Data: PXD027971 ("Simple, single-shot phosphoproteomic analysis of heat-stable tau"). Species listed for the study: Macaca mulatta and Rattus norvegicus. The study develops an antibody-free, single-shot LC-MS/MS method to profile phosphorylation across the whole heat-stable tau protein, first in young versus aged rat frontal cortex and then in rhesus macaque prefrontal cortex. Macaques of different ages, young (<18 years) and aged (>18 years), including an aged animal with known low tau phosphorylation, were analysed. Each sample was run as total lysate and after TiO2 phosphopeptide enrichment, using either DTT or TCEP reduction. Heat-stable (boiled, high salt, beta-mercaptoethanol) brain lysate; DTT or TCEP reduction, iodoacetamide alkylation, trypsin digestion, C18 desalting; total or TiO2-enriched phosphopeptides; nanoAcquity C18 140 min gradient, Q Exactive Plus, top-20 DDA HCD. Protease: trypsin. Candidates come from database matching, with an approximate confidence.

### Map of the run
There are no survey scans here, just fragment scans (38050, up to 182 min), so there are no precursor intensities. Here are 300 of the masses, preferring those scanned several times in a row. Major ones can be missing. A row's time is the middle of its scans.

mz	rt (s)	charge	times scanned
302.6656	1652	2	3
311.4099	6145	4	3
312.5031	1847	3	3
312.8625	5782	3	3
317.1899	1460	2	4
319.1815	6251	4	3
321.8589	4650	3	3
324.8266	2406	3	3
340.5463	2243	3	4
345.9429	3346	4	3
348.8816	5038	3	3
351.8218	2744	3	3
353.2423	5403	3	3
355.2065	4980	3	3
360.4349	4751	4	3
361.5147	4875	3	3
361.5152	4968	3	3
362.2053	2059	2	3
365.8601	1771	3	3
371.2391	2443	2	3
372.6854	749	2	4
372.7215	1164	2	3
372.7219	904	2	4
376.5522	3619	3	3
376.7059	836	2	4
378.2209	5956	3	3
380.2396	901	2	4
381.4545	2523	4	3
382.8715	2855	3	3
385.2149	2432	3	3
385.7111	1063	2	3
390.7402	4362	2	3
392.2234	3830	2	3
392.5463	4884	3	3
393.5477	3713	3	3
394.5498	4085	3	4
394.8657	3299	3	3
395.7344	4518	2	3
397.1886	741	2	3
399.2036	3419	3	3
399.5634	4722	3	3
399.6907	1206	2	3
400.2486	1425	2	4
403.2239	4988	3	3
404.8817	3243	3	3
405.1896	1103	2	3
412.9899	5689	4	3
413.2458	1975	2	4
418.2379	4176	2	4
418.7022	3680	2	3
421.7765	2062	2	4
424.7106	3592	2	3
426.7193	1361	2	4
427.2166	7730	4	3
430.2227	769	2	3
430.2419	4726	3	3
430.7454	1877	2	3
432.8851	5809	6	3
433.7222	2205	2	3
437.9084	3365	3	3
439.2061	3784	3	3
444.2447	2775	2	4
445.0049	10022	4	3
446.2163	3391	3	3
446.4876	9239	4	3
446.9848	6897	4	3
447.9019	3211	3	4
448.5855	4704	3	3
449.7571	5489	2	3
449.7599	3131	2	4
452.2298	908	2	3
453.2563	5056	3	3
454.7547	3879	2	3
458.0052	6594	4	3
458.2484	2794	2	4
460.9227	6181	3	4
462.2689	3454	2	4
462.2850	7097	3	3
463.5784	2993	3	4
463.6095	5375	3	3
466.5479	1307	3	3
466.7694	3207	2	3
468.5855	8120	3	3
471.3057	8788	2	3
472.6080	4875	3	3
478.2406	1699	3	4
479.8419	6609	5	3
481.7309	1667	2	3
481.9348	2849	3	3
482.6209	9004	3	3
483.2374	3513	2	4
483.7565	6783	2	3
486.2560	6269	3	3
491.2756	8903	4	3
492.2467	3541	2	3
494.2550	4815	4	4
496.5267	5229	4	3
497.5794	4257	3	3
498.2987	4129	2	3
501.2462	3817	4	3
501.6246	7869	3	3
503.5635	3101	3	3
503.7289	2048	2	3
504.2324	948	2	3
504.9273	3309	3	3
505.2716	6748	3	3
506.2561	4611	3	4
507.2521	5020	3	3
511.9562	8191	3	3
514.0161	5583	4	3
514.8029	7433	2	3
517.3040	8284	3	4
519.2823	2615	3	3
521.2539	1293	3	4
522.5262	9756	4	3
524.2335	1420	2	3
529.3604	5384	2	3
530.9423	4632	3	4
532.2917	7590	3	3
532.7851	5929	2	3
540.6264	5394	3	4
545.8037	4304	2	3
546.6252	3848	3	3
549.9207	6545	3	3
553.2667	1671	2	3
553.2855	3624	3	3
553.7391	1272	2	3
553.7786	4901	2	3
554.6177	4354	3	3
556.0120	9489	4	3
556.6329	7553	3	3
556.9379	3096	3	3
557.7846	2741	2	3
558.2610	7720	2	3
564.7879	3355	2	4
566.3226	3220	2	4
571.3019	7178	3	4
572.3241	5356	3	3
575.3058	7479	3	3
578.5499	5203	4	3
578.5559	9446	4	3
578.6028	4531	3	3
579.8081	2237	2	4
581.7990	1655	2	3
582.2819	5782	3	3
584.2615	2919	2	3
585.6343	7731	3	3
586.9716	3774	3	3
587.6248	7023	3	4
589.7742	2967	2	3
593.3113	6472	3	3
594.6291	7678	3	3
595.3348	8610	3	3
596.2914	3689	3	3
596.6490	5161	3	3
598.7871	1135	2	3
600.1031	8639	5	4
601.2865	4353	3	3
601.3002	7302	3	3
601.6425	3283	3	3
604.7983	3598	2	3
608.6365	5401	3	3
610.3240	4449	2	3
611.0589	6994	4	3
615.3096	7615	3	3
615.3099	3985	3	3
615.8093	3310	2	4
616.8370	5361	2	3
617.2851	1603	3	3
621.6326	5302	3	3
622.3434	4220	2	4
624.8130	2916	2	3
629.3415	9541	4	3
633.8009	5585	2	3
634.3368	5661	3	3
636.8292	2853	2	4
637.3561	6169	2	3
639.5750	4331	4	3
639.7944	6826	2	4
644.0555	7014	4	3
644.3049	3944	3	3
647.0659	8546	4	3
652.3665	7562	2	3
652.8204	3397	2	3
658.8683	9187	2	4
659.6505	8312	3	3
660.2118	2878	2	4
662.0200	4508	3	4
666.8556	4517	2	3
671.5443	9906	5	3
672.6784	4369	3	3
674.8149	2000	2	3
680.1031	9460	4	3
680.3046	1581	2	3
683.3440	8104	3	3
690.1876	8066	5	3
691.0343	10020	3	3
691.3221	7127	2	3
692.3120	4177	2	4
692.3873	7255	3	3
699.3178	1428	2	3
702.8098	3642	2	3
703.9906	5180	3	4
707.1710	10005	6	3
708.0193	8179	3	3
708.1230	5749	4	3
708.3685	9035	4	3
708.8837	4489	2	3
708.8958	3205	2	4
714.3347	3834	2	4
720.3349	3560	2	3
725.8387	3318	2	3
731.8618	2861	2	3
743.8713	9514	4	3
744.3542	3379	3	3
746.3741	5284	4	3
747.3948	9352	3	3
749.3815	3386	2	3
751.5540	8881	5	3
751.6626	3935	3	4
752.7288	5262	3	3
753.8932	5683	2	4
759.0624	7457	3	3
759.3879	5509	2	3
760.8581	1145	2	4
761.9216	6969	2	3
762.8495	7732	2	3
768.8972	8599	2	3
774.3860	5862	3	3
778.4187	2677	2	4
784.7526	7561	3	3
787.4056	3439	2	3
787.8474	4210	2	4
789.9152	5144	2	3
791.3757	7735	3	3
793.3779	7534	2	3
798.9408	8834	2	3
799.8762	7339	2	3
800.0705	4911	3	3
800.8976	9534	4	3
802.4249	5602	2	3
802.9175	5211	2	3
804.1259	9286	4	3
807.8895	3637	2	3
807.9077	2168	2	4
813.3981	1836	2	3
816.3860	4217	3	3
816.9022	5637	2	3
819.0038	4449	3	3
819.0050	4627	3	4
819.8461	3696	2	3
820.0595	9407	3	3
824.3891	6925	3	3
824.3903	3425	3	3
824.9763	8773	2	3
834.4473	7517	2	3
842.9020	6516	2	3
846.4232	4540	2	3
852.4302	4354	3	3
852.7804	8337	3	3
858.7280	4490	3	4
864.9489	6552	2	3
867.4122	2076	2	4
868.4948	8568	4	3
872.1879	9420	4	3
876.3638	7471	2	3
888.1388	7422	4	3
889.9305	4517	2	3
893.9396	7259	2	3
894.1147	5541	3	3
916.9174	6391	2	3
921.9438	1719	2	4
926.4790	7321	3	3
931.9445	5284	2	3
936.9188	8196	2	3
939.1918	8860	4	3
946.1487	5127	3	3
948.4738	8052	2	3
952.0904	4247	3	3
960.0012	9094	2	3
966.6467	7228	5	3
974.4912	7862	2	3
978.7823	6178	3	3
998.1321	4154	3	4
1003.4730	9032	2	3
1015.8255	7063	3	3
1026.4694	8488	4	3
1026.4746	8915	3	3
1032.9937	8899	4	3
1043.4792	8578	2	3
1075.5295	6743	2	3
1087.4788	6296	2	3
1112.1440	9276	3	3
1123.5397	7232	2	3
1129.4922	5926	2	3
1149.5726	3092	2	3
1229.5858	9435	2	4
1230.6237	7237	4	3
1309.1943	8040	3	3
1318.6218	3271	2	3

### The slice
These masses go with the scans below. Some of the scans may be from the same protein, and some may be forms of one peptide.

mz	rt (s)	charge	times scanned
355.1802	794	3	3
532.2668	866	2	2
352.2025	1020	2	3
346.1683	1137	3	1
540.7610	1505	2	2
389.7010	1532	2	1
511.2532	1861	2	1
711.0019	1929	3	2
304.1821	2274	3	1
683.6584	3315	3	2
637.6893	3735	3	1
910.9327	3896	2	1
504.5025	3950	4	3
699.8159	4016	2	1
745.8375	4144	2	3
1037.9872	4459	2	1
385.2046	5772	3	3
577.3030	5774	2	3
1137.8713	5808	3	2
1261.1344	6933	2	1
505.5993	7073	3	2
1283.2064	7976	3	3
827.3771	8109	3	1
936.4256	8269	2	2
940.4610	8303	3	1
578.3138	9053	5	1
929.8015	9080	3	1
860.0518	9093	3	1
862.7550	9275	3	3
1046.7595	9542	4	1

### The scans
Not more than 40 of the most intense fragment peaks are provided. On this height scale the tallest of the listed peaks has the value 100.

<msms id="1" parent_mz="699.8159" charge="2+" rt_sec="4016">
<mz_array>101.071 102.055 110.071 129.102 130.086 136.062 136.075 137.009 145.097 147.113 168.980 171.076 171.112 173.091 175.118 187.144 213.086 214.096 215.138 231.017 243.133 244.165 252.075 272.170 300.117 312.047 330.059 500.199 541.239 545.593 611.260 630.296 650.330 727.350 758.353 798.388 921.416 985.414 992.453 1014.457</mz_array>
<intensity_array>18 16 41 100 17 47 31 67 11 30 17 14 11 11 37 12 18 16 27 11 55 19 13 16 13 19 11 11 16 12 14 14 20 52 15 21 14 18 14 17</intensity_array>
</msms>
Fragment ions:
mz,ion
175.118,y1 +R
630.296,y5
727.350,y6 +P
798.388,y7 +A
1014.457,y9 +SE
173.091,b2 +TA
145.097,a2
102.055,immonium E
Possible sequences: {"TAPDSEAPPGWDR": "99%"}
From: a variant or close relative of Protein transport protein sec16 (SEC16A, F7DM84)

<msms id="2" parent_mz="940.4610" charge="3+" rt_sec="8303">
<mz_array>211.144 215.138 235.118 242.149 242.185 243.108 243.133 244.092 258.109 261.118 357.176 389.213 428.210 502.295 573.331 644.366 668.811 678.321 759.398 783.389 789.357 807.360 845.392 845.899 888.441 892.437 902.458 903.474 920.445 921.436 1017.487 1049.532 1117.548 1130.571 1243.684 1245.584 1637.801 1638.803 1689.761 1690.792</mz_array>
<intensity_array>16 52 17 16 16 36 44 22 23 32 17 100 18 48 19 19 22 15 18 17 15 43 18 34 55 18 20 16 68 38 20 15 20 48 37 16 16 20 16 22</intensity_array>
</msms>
Fragment ions:
mz,ion
261.118,y2 +QN
389.213,y3 +K
502.295,y4 +L
573.331,y5 +A
644.366,y6 +A
759.398,y7 +D
888.441,y8 +E
1245.584,y11 +DLE
1689.761,y15
243.133,b2 +IE
807.360,b7
920.445,b8 +I
1017.487,b9 +P
1130.571,b10 +L
1243.684,b11 +I
845.392,b15²⁺
243.108,y2-H2O
244.092,y2-NH3
789.357,b7-H2O
215.138,a2
211.144,int IP
235.118,int PH
242.185,int LK
258.109,int DAA
845.899,b15²⁺ M+1
Possible sequences: {"IEDSQPHIPLIDDTDLEEDAALKQN": "99%"}
From: Plasma membrane calcium-transporting ATPase 2 (Atp2b2, P11506, Rattus norvegicus)

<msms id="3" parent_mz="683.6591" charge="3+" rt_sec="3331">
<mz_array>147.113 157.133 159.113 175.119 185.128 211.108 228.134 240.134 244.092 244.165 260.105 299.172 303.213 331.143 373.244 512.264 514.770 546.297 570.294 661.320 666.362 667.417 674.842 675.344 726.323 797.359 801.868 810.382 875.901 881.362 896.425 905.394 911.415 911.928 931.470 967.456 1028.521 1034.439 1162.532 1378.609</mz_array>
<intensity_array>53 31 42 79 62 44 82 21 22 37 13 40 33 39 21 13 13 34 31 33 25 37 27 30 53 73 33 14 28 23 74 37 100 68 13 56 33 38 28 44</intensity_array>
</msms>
Fragment ions:
mz,ion
175.119,y1 +R
303.213,y2 +K
546.297,y4 +NE
661.320,y5 +D
905.394,y7 +ED
1034.439,y8 +E
1162.532,y9 +K
1378.609,y11 +SE
810.382,y13²⁺ +QI
875.901,y14²⁺ +M
911.415,y15²⁺ +A
228.134,b2 +VQ
299.172,b3 +A
801.868,y13-NH3²⁺
211.108,b2-NH3
244.092,int NE
260.105,int MQ
331.143,int QAM
Possible sequences: {"VQAMQISEKEEDDNEKR": "99%"}
From: Protein CDV3 homolog isoform b (CDV3, F7HMA2)

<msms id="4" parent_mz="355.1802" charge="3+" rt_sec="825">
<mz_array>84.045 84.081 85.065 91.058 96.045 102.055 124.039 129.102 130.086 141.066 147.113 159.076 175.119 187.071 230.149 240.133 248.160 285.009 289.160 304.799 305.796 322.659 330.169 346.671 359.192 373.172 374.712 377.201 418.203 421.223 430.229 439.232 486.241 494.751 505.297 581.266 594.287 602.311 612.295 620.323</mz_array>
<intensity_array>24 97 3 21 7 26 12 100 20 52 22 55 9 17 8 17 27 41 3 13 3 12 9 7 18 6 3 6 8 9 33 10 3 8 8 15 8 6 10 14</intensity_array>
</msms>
Fragment ions:
mz,ion
147.113,y1 +K
248.160,y2 +T
377.201,y3 +E
505.297,y4 +K
620.323,y5 +D
374.712,y6²⁺ +K
439.232,y7²⁺ +E
187.071,b2 +GE
129.102,y1-H2O
130.086,y1-NH3
230.149,y2-H2O
359.192,y3-H2O
602.311,y5-H2O
430.229,y7-H2O²⁺
494.751,y8-H2O²⁺
159.076,a2
373.172,int EKD
84.045,immonium E-H2O
84.081,immonium K-NH3
102.055,immonium E
Possible sequences: {"GEEKDKETK": "99%"}
From: Microtubule-associated protein 1B (EGK_16567, G7MU92)

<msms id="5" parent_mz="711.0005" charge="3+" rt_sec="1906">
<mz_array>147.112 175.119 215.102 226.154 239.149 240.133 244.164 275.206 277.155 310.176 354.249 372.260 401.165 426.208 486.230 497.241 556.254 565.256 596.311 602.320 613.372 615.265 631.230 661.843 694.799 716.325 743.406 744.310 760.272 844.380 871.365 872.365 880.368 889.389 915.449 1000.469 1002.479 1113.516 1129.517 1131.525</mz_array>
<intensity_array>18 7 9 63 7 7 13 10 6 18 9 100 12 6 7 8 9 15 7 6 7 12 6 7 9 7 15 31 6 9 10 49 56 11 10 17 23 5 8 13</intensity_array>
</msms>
Fragment ions: nothing assigned
Possible sequences: not identified

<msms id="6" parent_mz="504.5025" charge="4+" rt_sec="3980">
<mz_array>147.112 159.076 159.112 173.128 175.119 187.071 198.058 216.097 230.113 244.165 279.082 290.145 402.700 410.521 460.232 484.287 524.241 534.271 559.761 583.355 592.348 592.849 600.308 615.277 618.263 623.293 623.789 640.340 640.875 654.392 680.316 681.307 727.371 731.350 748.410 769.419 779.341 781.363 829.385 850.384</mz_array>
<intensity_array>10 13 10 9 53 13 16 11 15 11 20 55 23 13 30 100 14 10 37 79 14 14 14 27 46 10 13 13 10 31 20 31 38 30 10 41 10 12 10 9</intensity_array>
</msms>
Fragment ions: nothing assigned
Possible sequences: unidentified

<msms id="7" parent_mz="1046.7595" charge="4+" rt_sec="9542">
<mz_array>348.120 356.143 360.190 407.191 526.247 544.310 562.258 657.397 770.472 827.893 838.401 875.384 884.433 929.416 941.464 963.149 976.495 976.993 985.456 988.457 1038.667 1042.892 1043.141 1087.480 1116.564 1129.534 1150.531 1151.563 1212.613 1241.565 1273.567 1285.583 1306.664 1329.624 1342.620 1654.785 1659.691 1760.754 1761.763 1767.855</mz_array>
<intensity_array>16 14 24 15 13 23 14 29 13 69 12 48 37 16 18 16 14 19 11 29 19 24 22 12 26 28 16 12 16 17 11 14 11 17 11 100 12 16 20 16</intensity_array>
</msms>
Fragment ions:
mz,ion
407.191,y3 +MEK
838.401,y7
1129.534,y10 +GPH
1329.624,y12 +AE
1654.785,y15 +PLD
827.893,y15²⁺
1767.855,y16 +L
884.433,y16²⁺
976.495,y18²⁺ +AL
1212.613,y22²⁺
348.120,b3 +TDM
1273.567,b13
1659.691,b17
1760.754,b18 +T
929.416,b19²⁺ +P
1241.565,y11-NH3
356.143,int PEE
360.190,int PVY
526.247,int PLDAE
544.310,int PVYLA
657.397,int PVYLAL
976.993,y18²⁺ M+1
1761.763,b18 M+1
Possible sequences: {"TDMAGPSATKSPEEGAETPVYLALLPLDAEGPHGQFVMEK": "90%"}
From: Carbonyl reductase (NADPH) (EGK_13265, A0A8J8XFZ1)

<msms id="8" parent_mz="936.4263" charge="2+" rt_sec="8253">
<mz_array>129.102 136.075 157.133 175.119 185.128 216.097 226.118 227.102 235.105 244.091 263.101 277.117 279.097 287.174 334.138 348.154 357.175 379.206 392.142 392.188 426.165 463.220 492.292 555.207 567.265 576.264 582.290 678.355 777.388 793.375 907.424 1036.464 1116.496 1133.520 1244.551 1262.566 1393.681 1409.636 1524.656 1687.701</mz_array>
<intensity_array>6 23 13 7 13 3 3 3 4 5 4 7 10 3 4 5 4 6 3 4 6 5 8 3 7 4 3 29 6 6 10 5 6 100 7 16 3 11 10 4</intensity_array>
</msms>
Fragment ions:
mz,ion
175.119,y1 +R
379.206,y3 +GF
492.292,y4 +L
678.355,y6 +GE
793.375,y7 +D
907.424,y8 +N
1036.464,y9 +E
1133.520,y10 +P
567.265,y10²⁺
1262.566,y11 +E
1409.636,y12 +F
1524.656,y13 +D
1687.701,y14 +Y
185.128,b2 +AL
463.220,b4 +YD
1116.496,y10-NH3
1244.551,y11-H2O
157.133,a2
216.097,int EN-CO
227.102,int EP
235.105,int DF-CO
244.091,int EN
263.101,int DF
277.117,int FE
279.097,int YD
357.175,int GELG
392.142,int DFE
426.165,int YDF
555.207,int YDFE
136.075,immonium Y
Possible sequences: {"ALYDFEPENDGELGFR": "99%"}
From: Endophilin-A2 (EGK_09938, G7NLX0)

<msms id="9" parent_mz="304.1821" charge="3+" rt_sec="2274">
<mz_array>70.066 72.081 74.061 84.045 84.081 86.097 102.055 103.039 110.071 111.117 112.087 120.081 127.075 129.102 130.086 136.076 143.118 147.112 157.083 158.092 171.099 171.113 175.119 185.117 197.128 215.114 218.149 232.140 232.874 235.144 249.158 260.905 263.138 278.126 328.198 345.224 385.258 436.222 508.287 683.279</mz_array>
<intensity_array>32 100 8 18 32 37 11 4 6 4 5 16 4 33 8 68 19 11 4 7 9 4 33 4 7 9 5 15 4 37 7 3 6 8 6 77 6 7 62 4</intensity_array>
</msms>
Fragment ions: nothing assigned
Possible sequences: unidentified

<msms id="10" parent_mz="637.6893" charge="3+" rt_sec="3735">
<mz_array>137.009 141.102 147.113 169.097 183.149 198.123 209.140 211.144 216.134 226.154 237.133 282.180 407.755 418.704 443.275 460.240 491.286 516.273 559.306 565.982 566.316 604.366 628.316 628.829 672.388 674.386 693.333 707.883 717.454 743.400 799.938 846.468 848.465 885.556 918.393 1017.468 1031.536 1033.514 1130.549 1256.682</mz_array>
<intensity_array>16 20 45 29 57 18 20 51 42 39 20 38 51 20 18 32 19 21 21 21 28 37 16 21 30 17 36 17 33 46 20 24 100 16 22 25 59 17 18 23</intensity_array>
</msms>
Fragment ions:
mz,ion
147.113,y1 +K
1031.536,y10
516.273,y10²⁺
1256.682,y12 +PK
707.883,y14²⁺ +AS
743.400,y15²⁺ +A
799.938,y16²⁺ +L
848.465,y17²⁺ +P
565.982,y17³⁺
216.134,b2 +SK
198.123,b2-H2O
282.180,int PLA
566.316,y17³⁺ M+1
Possible sequences: {"SKPLAASPKPAGLKESSDK": "90%"}
From: Microtubule-associated protein 1B (EGK_16567, G7MU92)

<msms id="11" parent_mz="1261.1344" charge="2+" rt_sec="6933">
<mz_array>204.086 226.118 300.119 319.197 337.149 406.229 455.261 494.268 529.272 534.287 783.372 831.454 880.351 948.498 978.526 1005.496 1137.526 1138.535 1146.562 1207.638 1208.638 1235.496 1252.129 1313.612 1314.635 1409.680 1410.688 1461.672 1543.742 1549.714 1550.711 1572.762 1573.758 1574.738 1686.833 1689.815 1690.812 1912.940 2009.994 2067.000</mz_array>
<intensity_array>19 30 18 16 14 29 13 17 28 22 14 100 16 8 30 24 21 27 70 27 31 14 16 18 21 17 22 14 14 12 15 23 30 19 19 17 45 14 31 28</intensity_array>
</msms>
Fragment ions: nothing assigned
Possible sequences: no confident match

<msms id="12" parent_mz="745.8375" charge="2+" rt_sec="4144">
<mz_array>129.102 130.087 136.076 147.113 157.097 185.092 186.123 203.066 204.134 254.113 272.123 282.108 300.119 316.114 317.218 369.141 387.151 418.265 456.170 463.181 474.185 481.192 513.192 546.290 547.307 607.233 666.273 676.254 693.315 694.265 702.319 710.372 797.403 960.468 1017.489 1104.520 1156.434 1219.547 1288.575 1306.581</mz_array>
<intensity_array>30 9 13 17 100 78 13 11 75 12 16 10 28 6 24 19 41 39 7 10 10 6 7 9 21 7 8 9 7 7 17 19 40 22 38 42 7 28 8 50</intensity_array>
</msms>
Fragment ions:
mz,ion
147.113,y1 +K
204.134,y2 +G
317.218,y3 +I
418.265,y4 +T
547.307,y5 +E
710.372,y6 +Y
797.403,y7 +S
960.468,y8 +Y
1017.489,y9 +G
1104.520,y10 +S
1219.547,y11 +D
1306.581,y12 +S
702.319,y13²⁺ +P
185.092,b2 +SP
272.123,b3 +S
387.151,b4 +D
474.185,b5 +S
694.265,b7 +GY
129.102,y1-H2O
130.087,y1-NH3
186.123,y2-H2O
1288.575,y12-H2O
693.315,y13-H2O²⁺
254.113,b3-H2O
369.141,b4-H2O
456.170,b5-H2O
513.192,b6-H2O
676.254,b7-H2O
1156.434,b11-H2O
157.097,a2
666.273,a7
203.066,int SD
282.108,int PSD-H2O
300.119,int PSD
481.192,int SYET
607.233,int PSDSGY
136.076,immonium Y
Possible sequences: {"SPSDSGYSYETIGK": "99%"}
From: Microtubule-associated protein 1B (EGK_16567, G7MU92)

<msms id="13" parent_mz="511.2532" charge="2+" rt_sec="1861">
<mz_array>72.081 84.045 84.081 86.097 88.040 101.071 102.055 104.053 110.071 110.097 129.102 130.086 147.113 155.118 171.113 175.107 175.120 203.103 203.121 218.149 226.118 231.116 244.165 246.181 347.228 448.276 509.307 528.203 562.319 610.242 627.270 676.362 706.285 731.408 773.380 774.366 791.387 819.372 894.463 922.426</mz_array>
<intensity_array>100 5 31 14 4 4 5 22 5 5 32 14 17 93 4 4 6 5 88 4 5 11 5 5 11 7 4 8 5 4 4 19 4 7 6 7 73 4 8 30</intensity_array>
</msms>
Fragment ions:
mz,ion
147.113,y1 +K
246.181,y2 +V
347.228,y3 +T
448.276,y4 +T
562.319,y5 +N
676.362,y6 +N
791.387,y7 +D
922.426,y8 +M
231.116,b2 +VM
129.102,y1-H2O
130.086,y1-NH3
773.380,y7-H2O
774.366,y7-NH3
203.121,a2
175.107,int TT-CO
203.103,int TT
72.081,immonium V
84.081,immonium K-NH3
88.040,immonium D
104.053,immonium M
Possible sequences: {"VMDNNTTVK": "99%"}
From: Shroom family member 2 (SHROOM2, F7HNU4)

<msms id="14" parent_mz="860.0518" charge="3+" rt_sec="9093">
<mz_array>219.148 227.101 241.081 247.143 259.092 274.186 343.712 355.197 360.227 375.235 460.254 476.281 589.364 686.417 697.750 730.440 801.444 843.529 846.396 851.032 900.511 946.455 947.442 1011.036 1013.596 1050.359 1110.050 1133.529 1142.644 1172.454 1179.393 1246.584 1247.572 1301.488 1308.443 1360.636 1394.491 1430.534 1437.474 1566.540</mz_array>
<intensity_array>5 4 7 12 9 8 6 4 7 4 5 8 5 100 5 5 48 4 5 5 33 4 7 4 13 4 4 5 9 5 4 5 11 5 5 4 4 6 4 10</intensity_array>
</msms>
Fragment ions: nothing assigned
Possible sequences: not identified

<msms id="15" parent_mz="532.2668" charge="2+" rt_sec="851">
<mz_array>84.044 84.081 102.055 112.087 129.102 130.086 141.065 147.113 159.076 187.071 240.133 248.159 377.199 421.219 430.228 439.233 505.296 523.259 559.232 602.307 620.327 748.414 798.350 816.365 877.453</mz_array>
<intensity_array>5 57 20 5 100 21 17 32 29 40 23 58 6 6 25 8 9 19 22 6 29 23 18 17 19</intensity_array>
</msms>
The same neutral mass as scan 4, at another charge and at about the same time. Recurring here: that scan's b2, y1, y2, y3, y4, y5 and y7²⁺.
Fragment ions:
mz,ion
147.113,y1 +K
248.159,y2 +T
377.199,y3 +E
505.296,y4 +K
620.327,y5 +D
748.414,y6 +K
877.453,y7 +E
439.233,y7²⁺
187.071,b2 +GE
559.232,b5 +EKD
816.365,b7 +KE
129.102,y1-H2O
130.086,y1-NH3
602.307,y5-H2O
430.228,y7-H2O²⁺
798.350,b7-H2O
159.076,a2
523.259,prec-H2O²⁺
84.044,immonium E-H2O
84.081,immonium K-NH3
102.055,immonium E
Possible sequences: {"GEEKDKETK": "99%"}
From: Microtubule-associated protein 1B (EGK_16567, G7MU92)

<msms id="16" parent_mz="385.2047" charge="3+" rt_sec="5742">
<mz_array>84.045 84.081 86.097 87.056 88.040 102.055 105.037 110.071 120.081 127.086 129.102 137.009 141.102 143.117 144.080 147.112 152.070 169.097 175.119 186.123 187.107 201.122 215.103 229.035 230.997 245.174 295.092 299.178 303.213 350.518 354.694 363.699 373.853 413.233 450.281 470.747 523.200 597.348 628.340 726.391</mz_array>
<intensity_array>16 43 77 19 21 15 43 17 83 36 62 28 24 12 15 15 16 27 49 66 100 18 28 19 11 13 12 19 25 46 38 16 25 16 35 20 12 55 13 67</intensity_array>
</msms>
Fragment ions:
mz,ion
175.119,y1 +R
303.213,y2 +K
450.281,y3 +F
597.348,y4 +F
299.178,y4²⁺
726.391,y5 +E
363.699,y5²⁺
413.233,y6²⁺ +V
470.747,y7²⁺ +D
354.694,y5-H2O²⁺
87.056,a1
186.123,a2
187.107,int VD-CO
215.103,int VD
84.045,immonium E-H2O
84.081,immonium K-NH3
88.040,immonium D
102.055,immonium E
120.081,immonium F
Possible sequences: {"NVDVEFFKR": "99%"}
From: Microtubule-associated protein 1B (EGK_16567, G7MU92)

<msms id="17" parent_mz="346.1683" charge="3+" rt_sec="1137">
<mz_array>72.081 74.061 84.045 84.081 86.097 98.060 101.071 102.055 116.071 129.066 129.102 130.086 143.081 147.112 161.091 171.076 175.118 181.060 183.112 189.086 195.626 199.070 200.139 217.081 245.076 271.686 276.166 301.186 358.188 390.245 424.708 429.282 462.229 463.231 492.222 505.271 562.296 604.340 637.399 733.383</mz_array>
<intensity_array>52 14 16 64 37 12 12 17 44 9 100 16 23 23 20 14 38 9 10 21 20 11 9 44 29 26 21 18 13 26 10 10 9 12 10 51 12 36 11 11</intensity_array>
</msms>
Fragment ions:
mz,ion
175.118,y1 +R
390.245,y3 +SK
195.626,y3²⁺
505.271,y4 +D
604.340,y5 +V
733.383,y6 +E
424.708,y7²⁺ +D
189.086,b2 +ST
358.188,y6-H2O²⁺
171.076,b2-H2O
161.091,a2
72.081,immonium V
74.061,immonium T
84.045,immonium E-H2O
84.081,immonium K-NH3
102.055,immonium E
Possible sequences: {"STDEVDSKR": "99%"}
From: Spectrin beta chain (SPTBN1, I0FIZ4)

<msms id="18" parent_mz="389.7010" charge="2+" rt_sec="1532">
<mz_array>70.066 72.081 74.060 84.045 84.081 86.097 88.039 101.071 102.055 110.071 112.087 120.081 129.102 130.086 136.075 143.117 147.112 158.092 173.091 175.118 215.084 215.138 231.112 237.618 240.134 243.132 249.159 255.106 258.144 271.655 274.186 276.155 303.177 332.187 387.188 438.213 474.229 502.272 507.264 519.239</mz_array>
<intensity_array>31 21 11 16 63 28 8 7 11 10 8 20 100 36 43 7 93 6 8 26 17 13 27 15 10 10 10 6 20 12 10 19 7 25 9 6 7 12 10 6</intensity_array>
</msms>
Fragment ions: nothing assigned
Possible sequences: unknown

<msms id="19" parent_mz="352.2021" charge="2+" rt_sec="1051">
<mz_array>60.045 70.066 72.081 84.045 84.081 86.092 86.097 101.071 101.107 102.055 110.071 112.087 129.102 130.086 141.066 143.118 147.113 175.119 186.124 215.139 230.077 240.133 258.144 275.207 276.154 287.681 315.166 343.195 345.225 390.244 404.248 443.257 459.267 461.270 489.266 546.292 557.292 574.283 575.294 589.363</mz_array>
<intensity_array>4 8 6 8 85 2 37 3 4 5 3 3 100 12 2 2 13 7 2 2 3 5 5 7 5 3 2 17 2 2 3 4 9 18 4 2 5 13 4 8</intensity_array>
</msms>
Fragment ions: nothing assigned
Possible sequences: no reliable match

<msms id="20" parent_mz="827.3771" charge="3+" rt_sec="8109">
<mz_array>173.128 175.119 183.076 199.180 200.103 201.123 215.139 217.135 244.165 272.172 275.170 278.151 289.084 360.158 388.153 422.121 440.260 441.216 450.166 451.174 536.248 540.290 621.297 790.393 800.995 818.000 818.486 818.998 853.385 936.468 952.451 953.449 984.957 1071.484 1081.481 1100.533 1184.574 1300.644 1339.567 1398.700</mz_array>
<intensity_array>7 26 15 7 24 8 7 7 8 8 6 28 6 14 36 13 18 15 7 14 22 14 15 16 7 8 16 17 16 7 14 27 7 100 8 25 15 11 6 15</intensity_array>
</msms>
Fragment ions:
mz,ion
175.119,y1 +R
621.297,y5
1071.484,y9
536.248,y9²⁺
1184.574,y10 +I
1398.700,y12 +TL
200.103,b2 +AQ
360.158,y6-NH3²⁺
183.076,b2-NH3
Possible sequences: {"AQWGS(ph)NMQVTLIPTHDSEVMR": "85%"}
From: Microtubule-associated protein 1B (EGK_16567, G7MU92)

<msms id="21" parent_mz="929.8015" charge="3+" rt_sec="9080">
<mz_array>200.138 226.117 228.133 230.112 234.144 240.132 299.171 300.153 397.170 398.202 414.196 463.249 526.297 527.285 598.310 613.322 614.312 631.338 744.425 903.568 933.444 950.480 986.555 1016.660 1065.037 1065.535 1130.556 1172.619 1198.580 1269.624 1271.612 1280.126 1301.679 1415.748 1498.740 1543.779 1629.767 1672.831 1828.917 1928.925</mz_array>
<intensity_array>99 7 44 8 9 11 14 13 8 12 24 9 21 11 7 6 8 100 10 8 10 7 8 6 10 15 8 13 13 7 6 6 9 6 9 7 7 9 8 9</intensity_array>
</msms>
Fragment ions:
mz,ion
234.144,y2 +KS
463.249,y4 +TQ
631.338,y6 +PA
744.425,y7 +I
986.555,y9 +NK
1172.619,y11 +GE
1301.679,y12 +E
1543.779,y14 +EL
1672.831,y15 +E
1828.917,y17 +GV
950.480,y18²⁺ +A
1065.037,y20²⁺ +TQ
1130.556,y21²⁺ +M
1280.126,y24²⁺ +ADL
228.133,b2 +NI
299.171,b3 +A
414.196,b4 +D
527.285,b5 +L
613.322,y6-H2O
614.312,y6-NH3
1271.612,y24-NH3²⁺
397.170,b4-NH3
200.138,a2
230.112,int TQ
300.153,int IAD
398.202,int PATQ
526.297,int PATQK
1065.535,y20²⁺ M+1
Possible sequences: {"NIADLMTQAGVEELEGENKIPATQKS with an M+1 precursor": "99%"}
From: Heat shock factor-binding protein 1 (HSBP1, F7GKB4)

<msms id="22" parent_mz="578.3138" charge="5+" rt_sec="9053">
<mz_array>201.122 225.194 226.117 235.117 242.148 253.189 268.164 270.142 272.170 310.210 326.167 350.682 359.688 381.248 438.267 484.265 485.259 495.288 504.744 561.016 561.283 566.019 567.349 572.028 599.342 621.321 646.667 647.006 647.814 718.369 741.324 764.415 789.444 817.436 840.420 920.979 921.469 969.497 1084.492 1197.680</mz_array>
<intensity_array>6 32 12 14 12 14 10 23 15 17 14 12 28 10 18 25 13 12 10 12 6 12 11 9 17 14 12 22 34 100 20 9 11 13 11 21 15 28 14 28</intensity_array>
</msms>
Fragment ions:
mz,ion
484.265,y4
621.321,y5 +H
718.369,y6 +P
359.688,y6²⁺
817.436,y7 +V
1197.680,y11
599.342,y11²⁺
920.979,y17²⁺
969.497,y18²⁺ +P
646.667,y18³⁺
350.682,y6-H2O²⁺
840.420,y15-NH3²⁺
270.142,b3-H2O
764.415,b8-H2O
201.122,int SL
226.117,int GPA
235.117,int HP
242.148,int LQ
268.164,int PGL
310.210,int LPV
381.248,int PGLL
438.267,int PVLQ
495.288,int PVLQG
647.006,y18³⁺ M+1
Possible sequences: {"SSLPVLQGPAPSGFSQHPGLLVPHTHAR": "90%"}
From: Protein transport protein sec16 (SEC16A, F7DM84)

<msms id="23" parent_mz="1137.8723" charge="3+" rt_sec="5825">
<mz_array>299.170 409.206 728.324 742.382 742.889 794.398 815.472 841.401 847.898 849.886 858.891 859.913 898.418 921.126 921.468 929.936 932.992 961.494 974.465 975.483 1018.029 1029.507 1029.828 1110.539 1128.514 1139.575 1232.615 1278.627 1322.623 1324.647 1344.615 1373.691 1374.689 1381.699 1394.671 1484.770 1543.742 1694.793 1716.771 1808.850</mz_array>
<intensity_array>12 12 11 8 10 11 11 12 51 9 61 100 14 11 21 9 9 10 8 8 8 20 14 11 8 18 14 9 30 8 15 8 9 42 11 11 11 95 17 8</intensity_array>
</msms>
Fragment ions: nothing assigned
Possible sequences: unassigned

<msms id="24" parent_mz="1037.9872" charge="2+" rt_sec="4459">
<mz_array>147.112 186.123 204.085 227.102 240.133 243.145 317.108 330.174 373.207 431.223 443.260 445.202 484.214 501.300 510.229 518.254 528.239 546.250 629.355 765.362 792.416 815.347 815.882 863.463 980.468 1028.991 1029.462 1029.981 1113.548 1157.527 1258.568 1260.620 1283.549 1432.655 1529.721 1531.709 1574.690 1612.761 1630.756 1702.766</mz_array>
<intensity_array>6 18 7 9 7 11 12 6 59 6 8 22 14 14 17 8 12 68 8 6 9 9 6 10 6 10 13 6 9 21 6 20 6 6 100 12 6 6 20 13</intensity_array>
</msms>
Fragment ions:
mz,ion
147.112,y1 +K
373.207,y3 +PE
501.300,y4 +K
629.355,y5 +Q
792.416,y6 +Y
863.463,y7 +A
1113.548,y9 +SY
1260.620,y10 +F
1432.655,y12 +GD
1529.721,y13 +P
765.362,y13²⁺
1630.756,y14 +T
815.882,y14²⁺
980.468,y18²⁺
317.108,b4
445.202,b5 +K
546.250,b6 +T
815.347,b9 +PGD
1283.549,b13
1574.690,b15 +YQ
1702.766,b16 +K
1612.761,y14-H2O
528.239,b6-H2O
518.254,a6
1028.991,prec-H2O²⁺
1029.462,prec-NH3²⁺
186.123,int GK
227.102,int PE
243.145,int GGK
330.174,int SGGK
Possible sequences: {"DSGGKTPGDFSYAYQKPEK": "99%"}
From: Microtubule-associated protein 1B (EGK_16567, G7MU92)

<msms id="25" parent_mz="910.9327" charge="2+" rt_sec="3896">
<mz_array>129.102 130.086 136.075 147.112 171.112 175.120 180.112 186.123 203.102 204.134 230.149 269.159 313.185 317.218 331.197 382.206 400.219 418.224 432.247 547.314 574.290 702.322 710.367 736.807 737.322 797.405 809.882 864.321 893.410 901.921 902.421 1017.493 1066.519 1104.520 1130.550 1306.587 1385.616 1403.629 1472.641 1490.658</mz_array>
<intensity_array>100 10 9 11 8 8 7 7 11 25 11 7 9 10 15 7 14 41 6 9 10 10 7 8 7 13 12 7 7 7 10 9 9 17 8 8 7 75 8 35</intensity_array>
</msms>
Against scan 12, this peptide measures about 330.19 Da heavier. Shared peaks include that scan's y3, y5, y6, y7, y9, y10, y12 and y13²⁺.
Fragment ions:
mz,ion
147.112,y1 +K
204.134,y2 +G
317.218,y3 +I
547.314,y5 +ET
710.367,y6 +Y
797.405,y7 +S
1017.493,y9 +GY
1104.520,y10 +S
1306.587,y12 +SD
1403.629,y13 +P
702.322,y13²⁺
1490.658,y14 +S
809.882,y15²⁺ +K
203.102,b2 +TT
331.197,b3 +K
418.224,b4 +S
129.102,y1-H2O
130.086,y1-NH3
186.123,y2-H2O
1385.616,y13-H2O
1472.641,y14-H2O
737.322,y14-NH3²⁺
313.185,b3-H2O
400.219,b4-H2O
901.921,prec-H2O²⁺
902.421,prec-NH3²⁺
171.112,int IG
230.149,int TK
136.075,immonium Y
Possible sequences: {"TTKSPSDSGYSYETIGK": "99%"}
From: Microtubule-associated protein 1B (EGK_16567, G7MU92)

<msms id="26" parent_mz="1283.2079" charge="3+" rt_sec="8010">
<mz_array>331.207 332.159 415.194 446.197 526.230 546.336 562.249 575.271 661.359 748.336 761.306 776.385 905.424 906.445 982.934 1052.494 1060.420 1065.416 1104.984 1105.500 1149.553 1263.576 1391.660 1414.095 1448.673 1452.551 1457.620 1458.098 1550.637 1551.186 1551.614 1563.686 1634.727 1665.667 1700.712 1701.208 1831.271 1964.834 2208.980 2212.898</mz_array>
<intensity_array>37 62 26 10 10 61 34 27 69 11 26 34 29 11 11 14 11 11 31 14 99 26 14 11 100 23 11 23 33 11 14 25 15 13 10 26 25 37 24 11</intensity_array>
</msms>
Fragment ions: nothing assigned
Possible sequences: no peptide assigned

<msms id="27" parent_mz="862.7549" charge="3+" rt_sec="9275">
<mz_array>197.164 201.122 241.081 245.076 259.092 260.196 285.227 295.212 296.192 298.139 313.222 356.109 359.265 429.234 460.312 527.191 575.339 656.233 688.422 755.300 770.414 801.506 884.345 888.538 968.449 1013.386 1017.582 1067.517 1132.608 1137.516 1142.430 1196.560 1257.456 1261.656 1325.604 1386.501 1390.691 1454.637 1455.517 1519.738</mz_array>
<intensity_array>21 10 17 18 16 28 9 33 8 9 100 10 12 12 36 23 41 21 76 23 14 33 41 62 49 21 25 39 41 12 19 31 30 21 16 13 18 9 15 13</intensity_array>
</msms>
Fragment ions: nothing assigned
Possible sequences: unassigned

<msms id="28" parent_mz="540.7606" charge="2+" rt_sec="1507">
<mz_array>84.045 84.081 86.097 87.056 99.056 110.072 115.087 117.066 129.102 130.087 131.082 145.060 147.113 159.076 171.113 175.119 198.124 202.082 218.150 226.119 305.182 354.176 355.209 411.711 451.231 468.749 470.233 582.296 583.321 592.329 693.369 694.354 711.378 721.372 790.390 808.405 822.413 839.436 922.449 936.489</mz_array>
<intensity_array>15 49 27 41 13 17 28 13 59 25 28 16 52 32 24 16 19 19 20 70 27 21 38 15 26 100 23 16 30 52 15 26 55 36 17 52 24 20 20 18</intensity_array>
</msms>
Fragment ions:
mz,ion
147.113,y1 +K
305.182,y3 +GT
592.329,y6 +SSL
721.372,y7 +E
808.405,y8 +S
922.449,y9 +N
159.076,b2 +AS
129.102,y1-H2O
130.087,y1-NH3
790.390,y8-H2O
131.082,a2
84.045,immonium E-H2O
84.081,immonium K-NH3
86.097,immonium L/I
87.056,immonium N
Possible sequences: {"ASNSESSLGTK": "99%"}
From: Nuclear speckle splicing regulatory protein 1 (NSRP1, A0A5F7ZR37)
Further peaks fit a co-eluting peptide: GSPQQIDHAK, charge 2, m/z 540.77; its peaks: b2 145.060, y2 218.150, y3 355.209, y4 470.233, y5 583.321, y6 711.378, y7 839.436, y8 936.489

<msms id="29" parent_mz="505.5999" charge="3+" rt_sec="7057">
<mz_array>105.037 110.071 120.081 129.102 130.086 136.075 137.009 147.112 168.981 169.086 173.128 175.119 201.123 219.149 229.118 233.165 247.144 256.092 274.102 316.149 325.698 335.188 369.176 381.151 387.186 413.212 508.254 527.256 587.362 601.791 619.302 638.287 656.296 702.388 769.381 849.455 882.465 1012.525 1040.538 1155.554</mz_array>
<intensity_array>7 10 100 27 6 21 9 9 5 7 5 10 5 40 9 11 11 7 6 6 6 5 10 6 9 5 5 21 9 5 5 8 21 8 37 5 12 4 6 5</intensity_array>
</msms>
Fragment ions:
mz,ion
147.112,y1 +K
413.212,y3 +HE
527.256,y5 +GG
656.296,y6 +E
769.381,y7 +L
882.465,y8 +I
1040.538,y10 +SA
1155.554,y11 +D
247.144,b2 +FV
129.102,y1-H2O
130.086,y1-NH3
638.287,y6-H2O
219.149,a2
201.123,int LD-CO
229.118,int LD
256.092,int DSA-H2O
274.102,int DSA
316.149,int LDS
381.151,int EGGH
387.186,int LDSA
110.071,immonium H
120.081,immonium F
Possible sequences: {"FVLDSAILEGGHEK": "99%"}
From: PrdX deacylase domain-containing protein 1 (LOC718926, F6QKH0)
Further peaks fit a co-eluting peptide: FLQDYFDGNLKR, charge 3, m/z 505.92; its peaks: y1 175.119, y5 587.362, y6 702.388, y7 849.455, y8 1012.525

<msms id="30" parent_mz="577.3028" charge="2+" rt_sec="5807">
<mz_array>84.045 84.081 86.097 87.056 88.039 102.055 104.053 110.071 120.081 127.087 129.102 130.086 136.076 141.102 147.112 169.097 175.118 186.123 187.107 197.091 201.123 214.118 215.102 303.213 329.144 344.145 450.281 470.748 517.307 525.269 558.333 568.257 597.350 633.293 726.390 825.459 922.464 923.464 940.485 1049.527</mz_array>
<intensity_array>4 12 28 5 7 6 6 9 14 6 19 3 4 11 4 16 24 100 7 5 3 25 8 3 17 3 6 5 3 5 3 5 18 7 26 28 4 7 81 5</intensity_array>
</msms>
The same neutral mass as scan 16, at another charge. Shared peaks include scan 16's y1, y2, y3, y4, y5 and y7²⁺.
Fragment ions:
mz,ion
175.118,y1 +R
303.213,y2 +K
450.281,y3 +F
597.350,y4 +F
726.390,y5 +E
825.459,y6 +V
940.485,y7 +D
470.748,y7²⁺
214.118,b2 +NV
329.144,b3 +D
923.464,y7-NH3
197.091,b2-NH3
87.056,a1
186.123,a2
187.107,int VD-CO
215.102,int VD
344.145,int DVE
84.045,immonium E-H2O
84.081,immonium K-NH3
88.039,immonium D
102.055,immonium E
120.081,immonium F
Possible sequences: {"NVDVEFFKR": "99%"}
From: Microtubule-associated protein 1B (EGK_16567, G7MU92)

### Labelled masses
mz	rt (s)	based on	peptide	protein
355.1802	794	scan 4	GEEKDKETK	Microtubule-associated protein 1B (G7MU92)
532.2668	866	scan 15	GEEKDKETK	Microtubule-associated protein 1B (G7MU92)
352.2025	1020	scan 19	no label	-
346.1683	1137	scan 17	STDEVDSKR	SPTBN1
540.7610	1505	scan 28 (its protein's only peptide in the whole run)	ASNSESSLGTK	NSRP1 (rests on one peptide)
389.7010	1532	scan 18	no label	-
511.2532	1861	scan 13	VMDNNTTVK	SHROOM2
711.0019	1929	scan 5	no label	-
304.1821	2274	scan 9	no label	-
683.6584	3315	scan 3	VQAMQISEKEEDDNEKR	CDV3
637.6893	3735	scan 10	SKPLAASPKPAGLKESSDK	Microtubule-associated protein 1B (G7MU92)
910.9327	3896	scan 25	TTKSPSDSGYSYETIGK	Microtubule-associated protein 1B (G7MU92)
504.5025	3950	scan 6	no label	-
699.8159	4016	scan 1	TAPDSEAPPGWDR	a variant or close relative of SEC16A
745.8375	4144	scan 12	SPSDSGYSYETIGK	Microtubule-associated protein 1B (G7MU92)
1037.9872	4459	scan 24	DSGGKTPGDFSYAYQKPEK	Microtubule-associated protein 1B (G7MU92)
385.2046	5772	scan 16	NVDVEFFKR	Microtubule-associated protein 1B (G7MU92)
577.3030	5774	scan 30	NVDVEFFKR	Microtubule-associated protein 1B (G7MU92)
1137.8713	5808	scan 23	no label	-
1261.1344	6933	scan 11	no label	-
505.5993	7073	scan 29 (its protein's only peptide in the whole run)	FVLDSAILEGGHEK	PrdX deacylase domain-containing protein 1 (F6QKH0) (rests on one peptide)
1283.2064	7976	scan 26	no label	-
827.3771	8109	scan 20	AQWGS(ph)NMQVTLIPTHDSEVMR	Microtubule-associated protein 1B (G7MU92)
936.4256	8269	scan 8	ALYDFEPENDGELGFR	Endophilin-A2 (G7NLX0)
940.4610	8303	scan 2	IEDSQPHIPLIDDTDLEEDAALKQN	Atp2b2
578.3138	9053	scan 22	SSLPVLQGPAPSGFSQHPGLLVPHTHAR	SEC16A
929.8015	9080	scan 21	NIADLMTQAGVEELEGENKIPATQKS with an M+1 precursor	HSBP1
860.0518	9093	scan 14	no label	-
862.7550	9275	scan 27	no label	-
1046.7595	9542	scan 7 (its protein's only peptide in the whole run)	TDMAGPSATKSPEEGAETPVYLALLPLDAEGPHGQFVMEK	Carbonyl reductase (NADPH) (A0A8J8XFZ1) (rests on one peptide)

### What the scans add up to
- Scans 1 and 22: 2 peptides of Protein transport protein sec16 (SEC16A, F7DM84) or of its close relatives.
- Scans 4, 10, 12, 15, 16, 20, 24, 25 and 30: 7 peptides of Microtubule-associated protein 1B (EGK_16567, G7MU92). These scans cover residues 1859-1877, 1912-1928, 2265-2283, 2313-2321, 2371-2379 and 2410-2430 of its 2468 residues.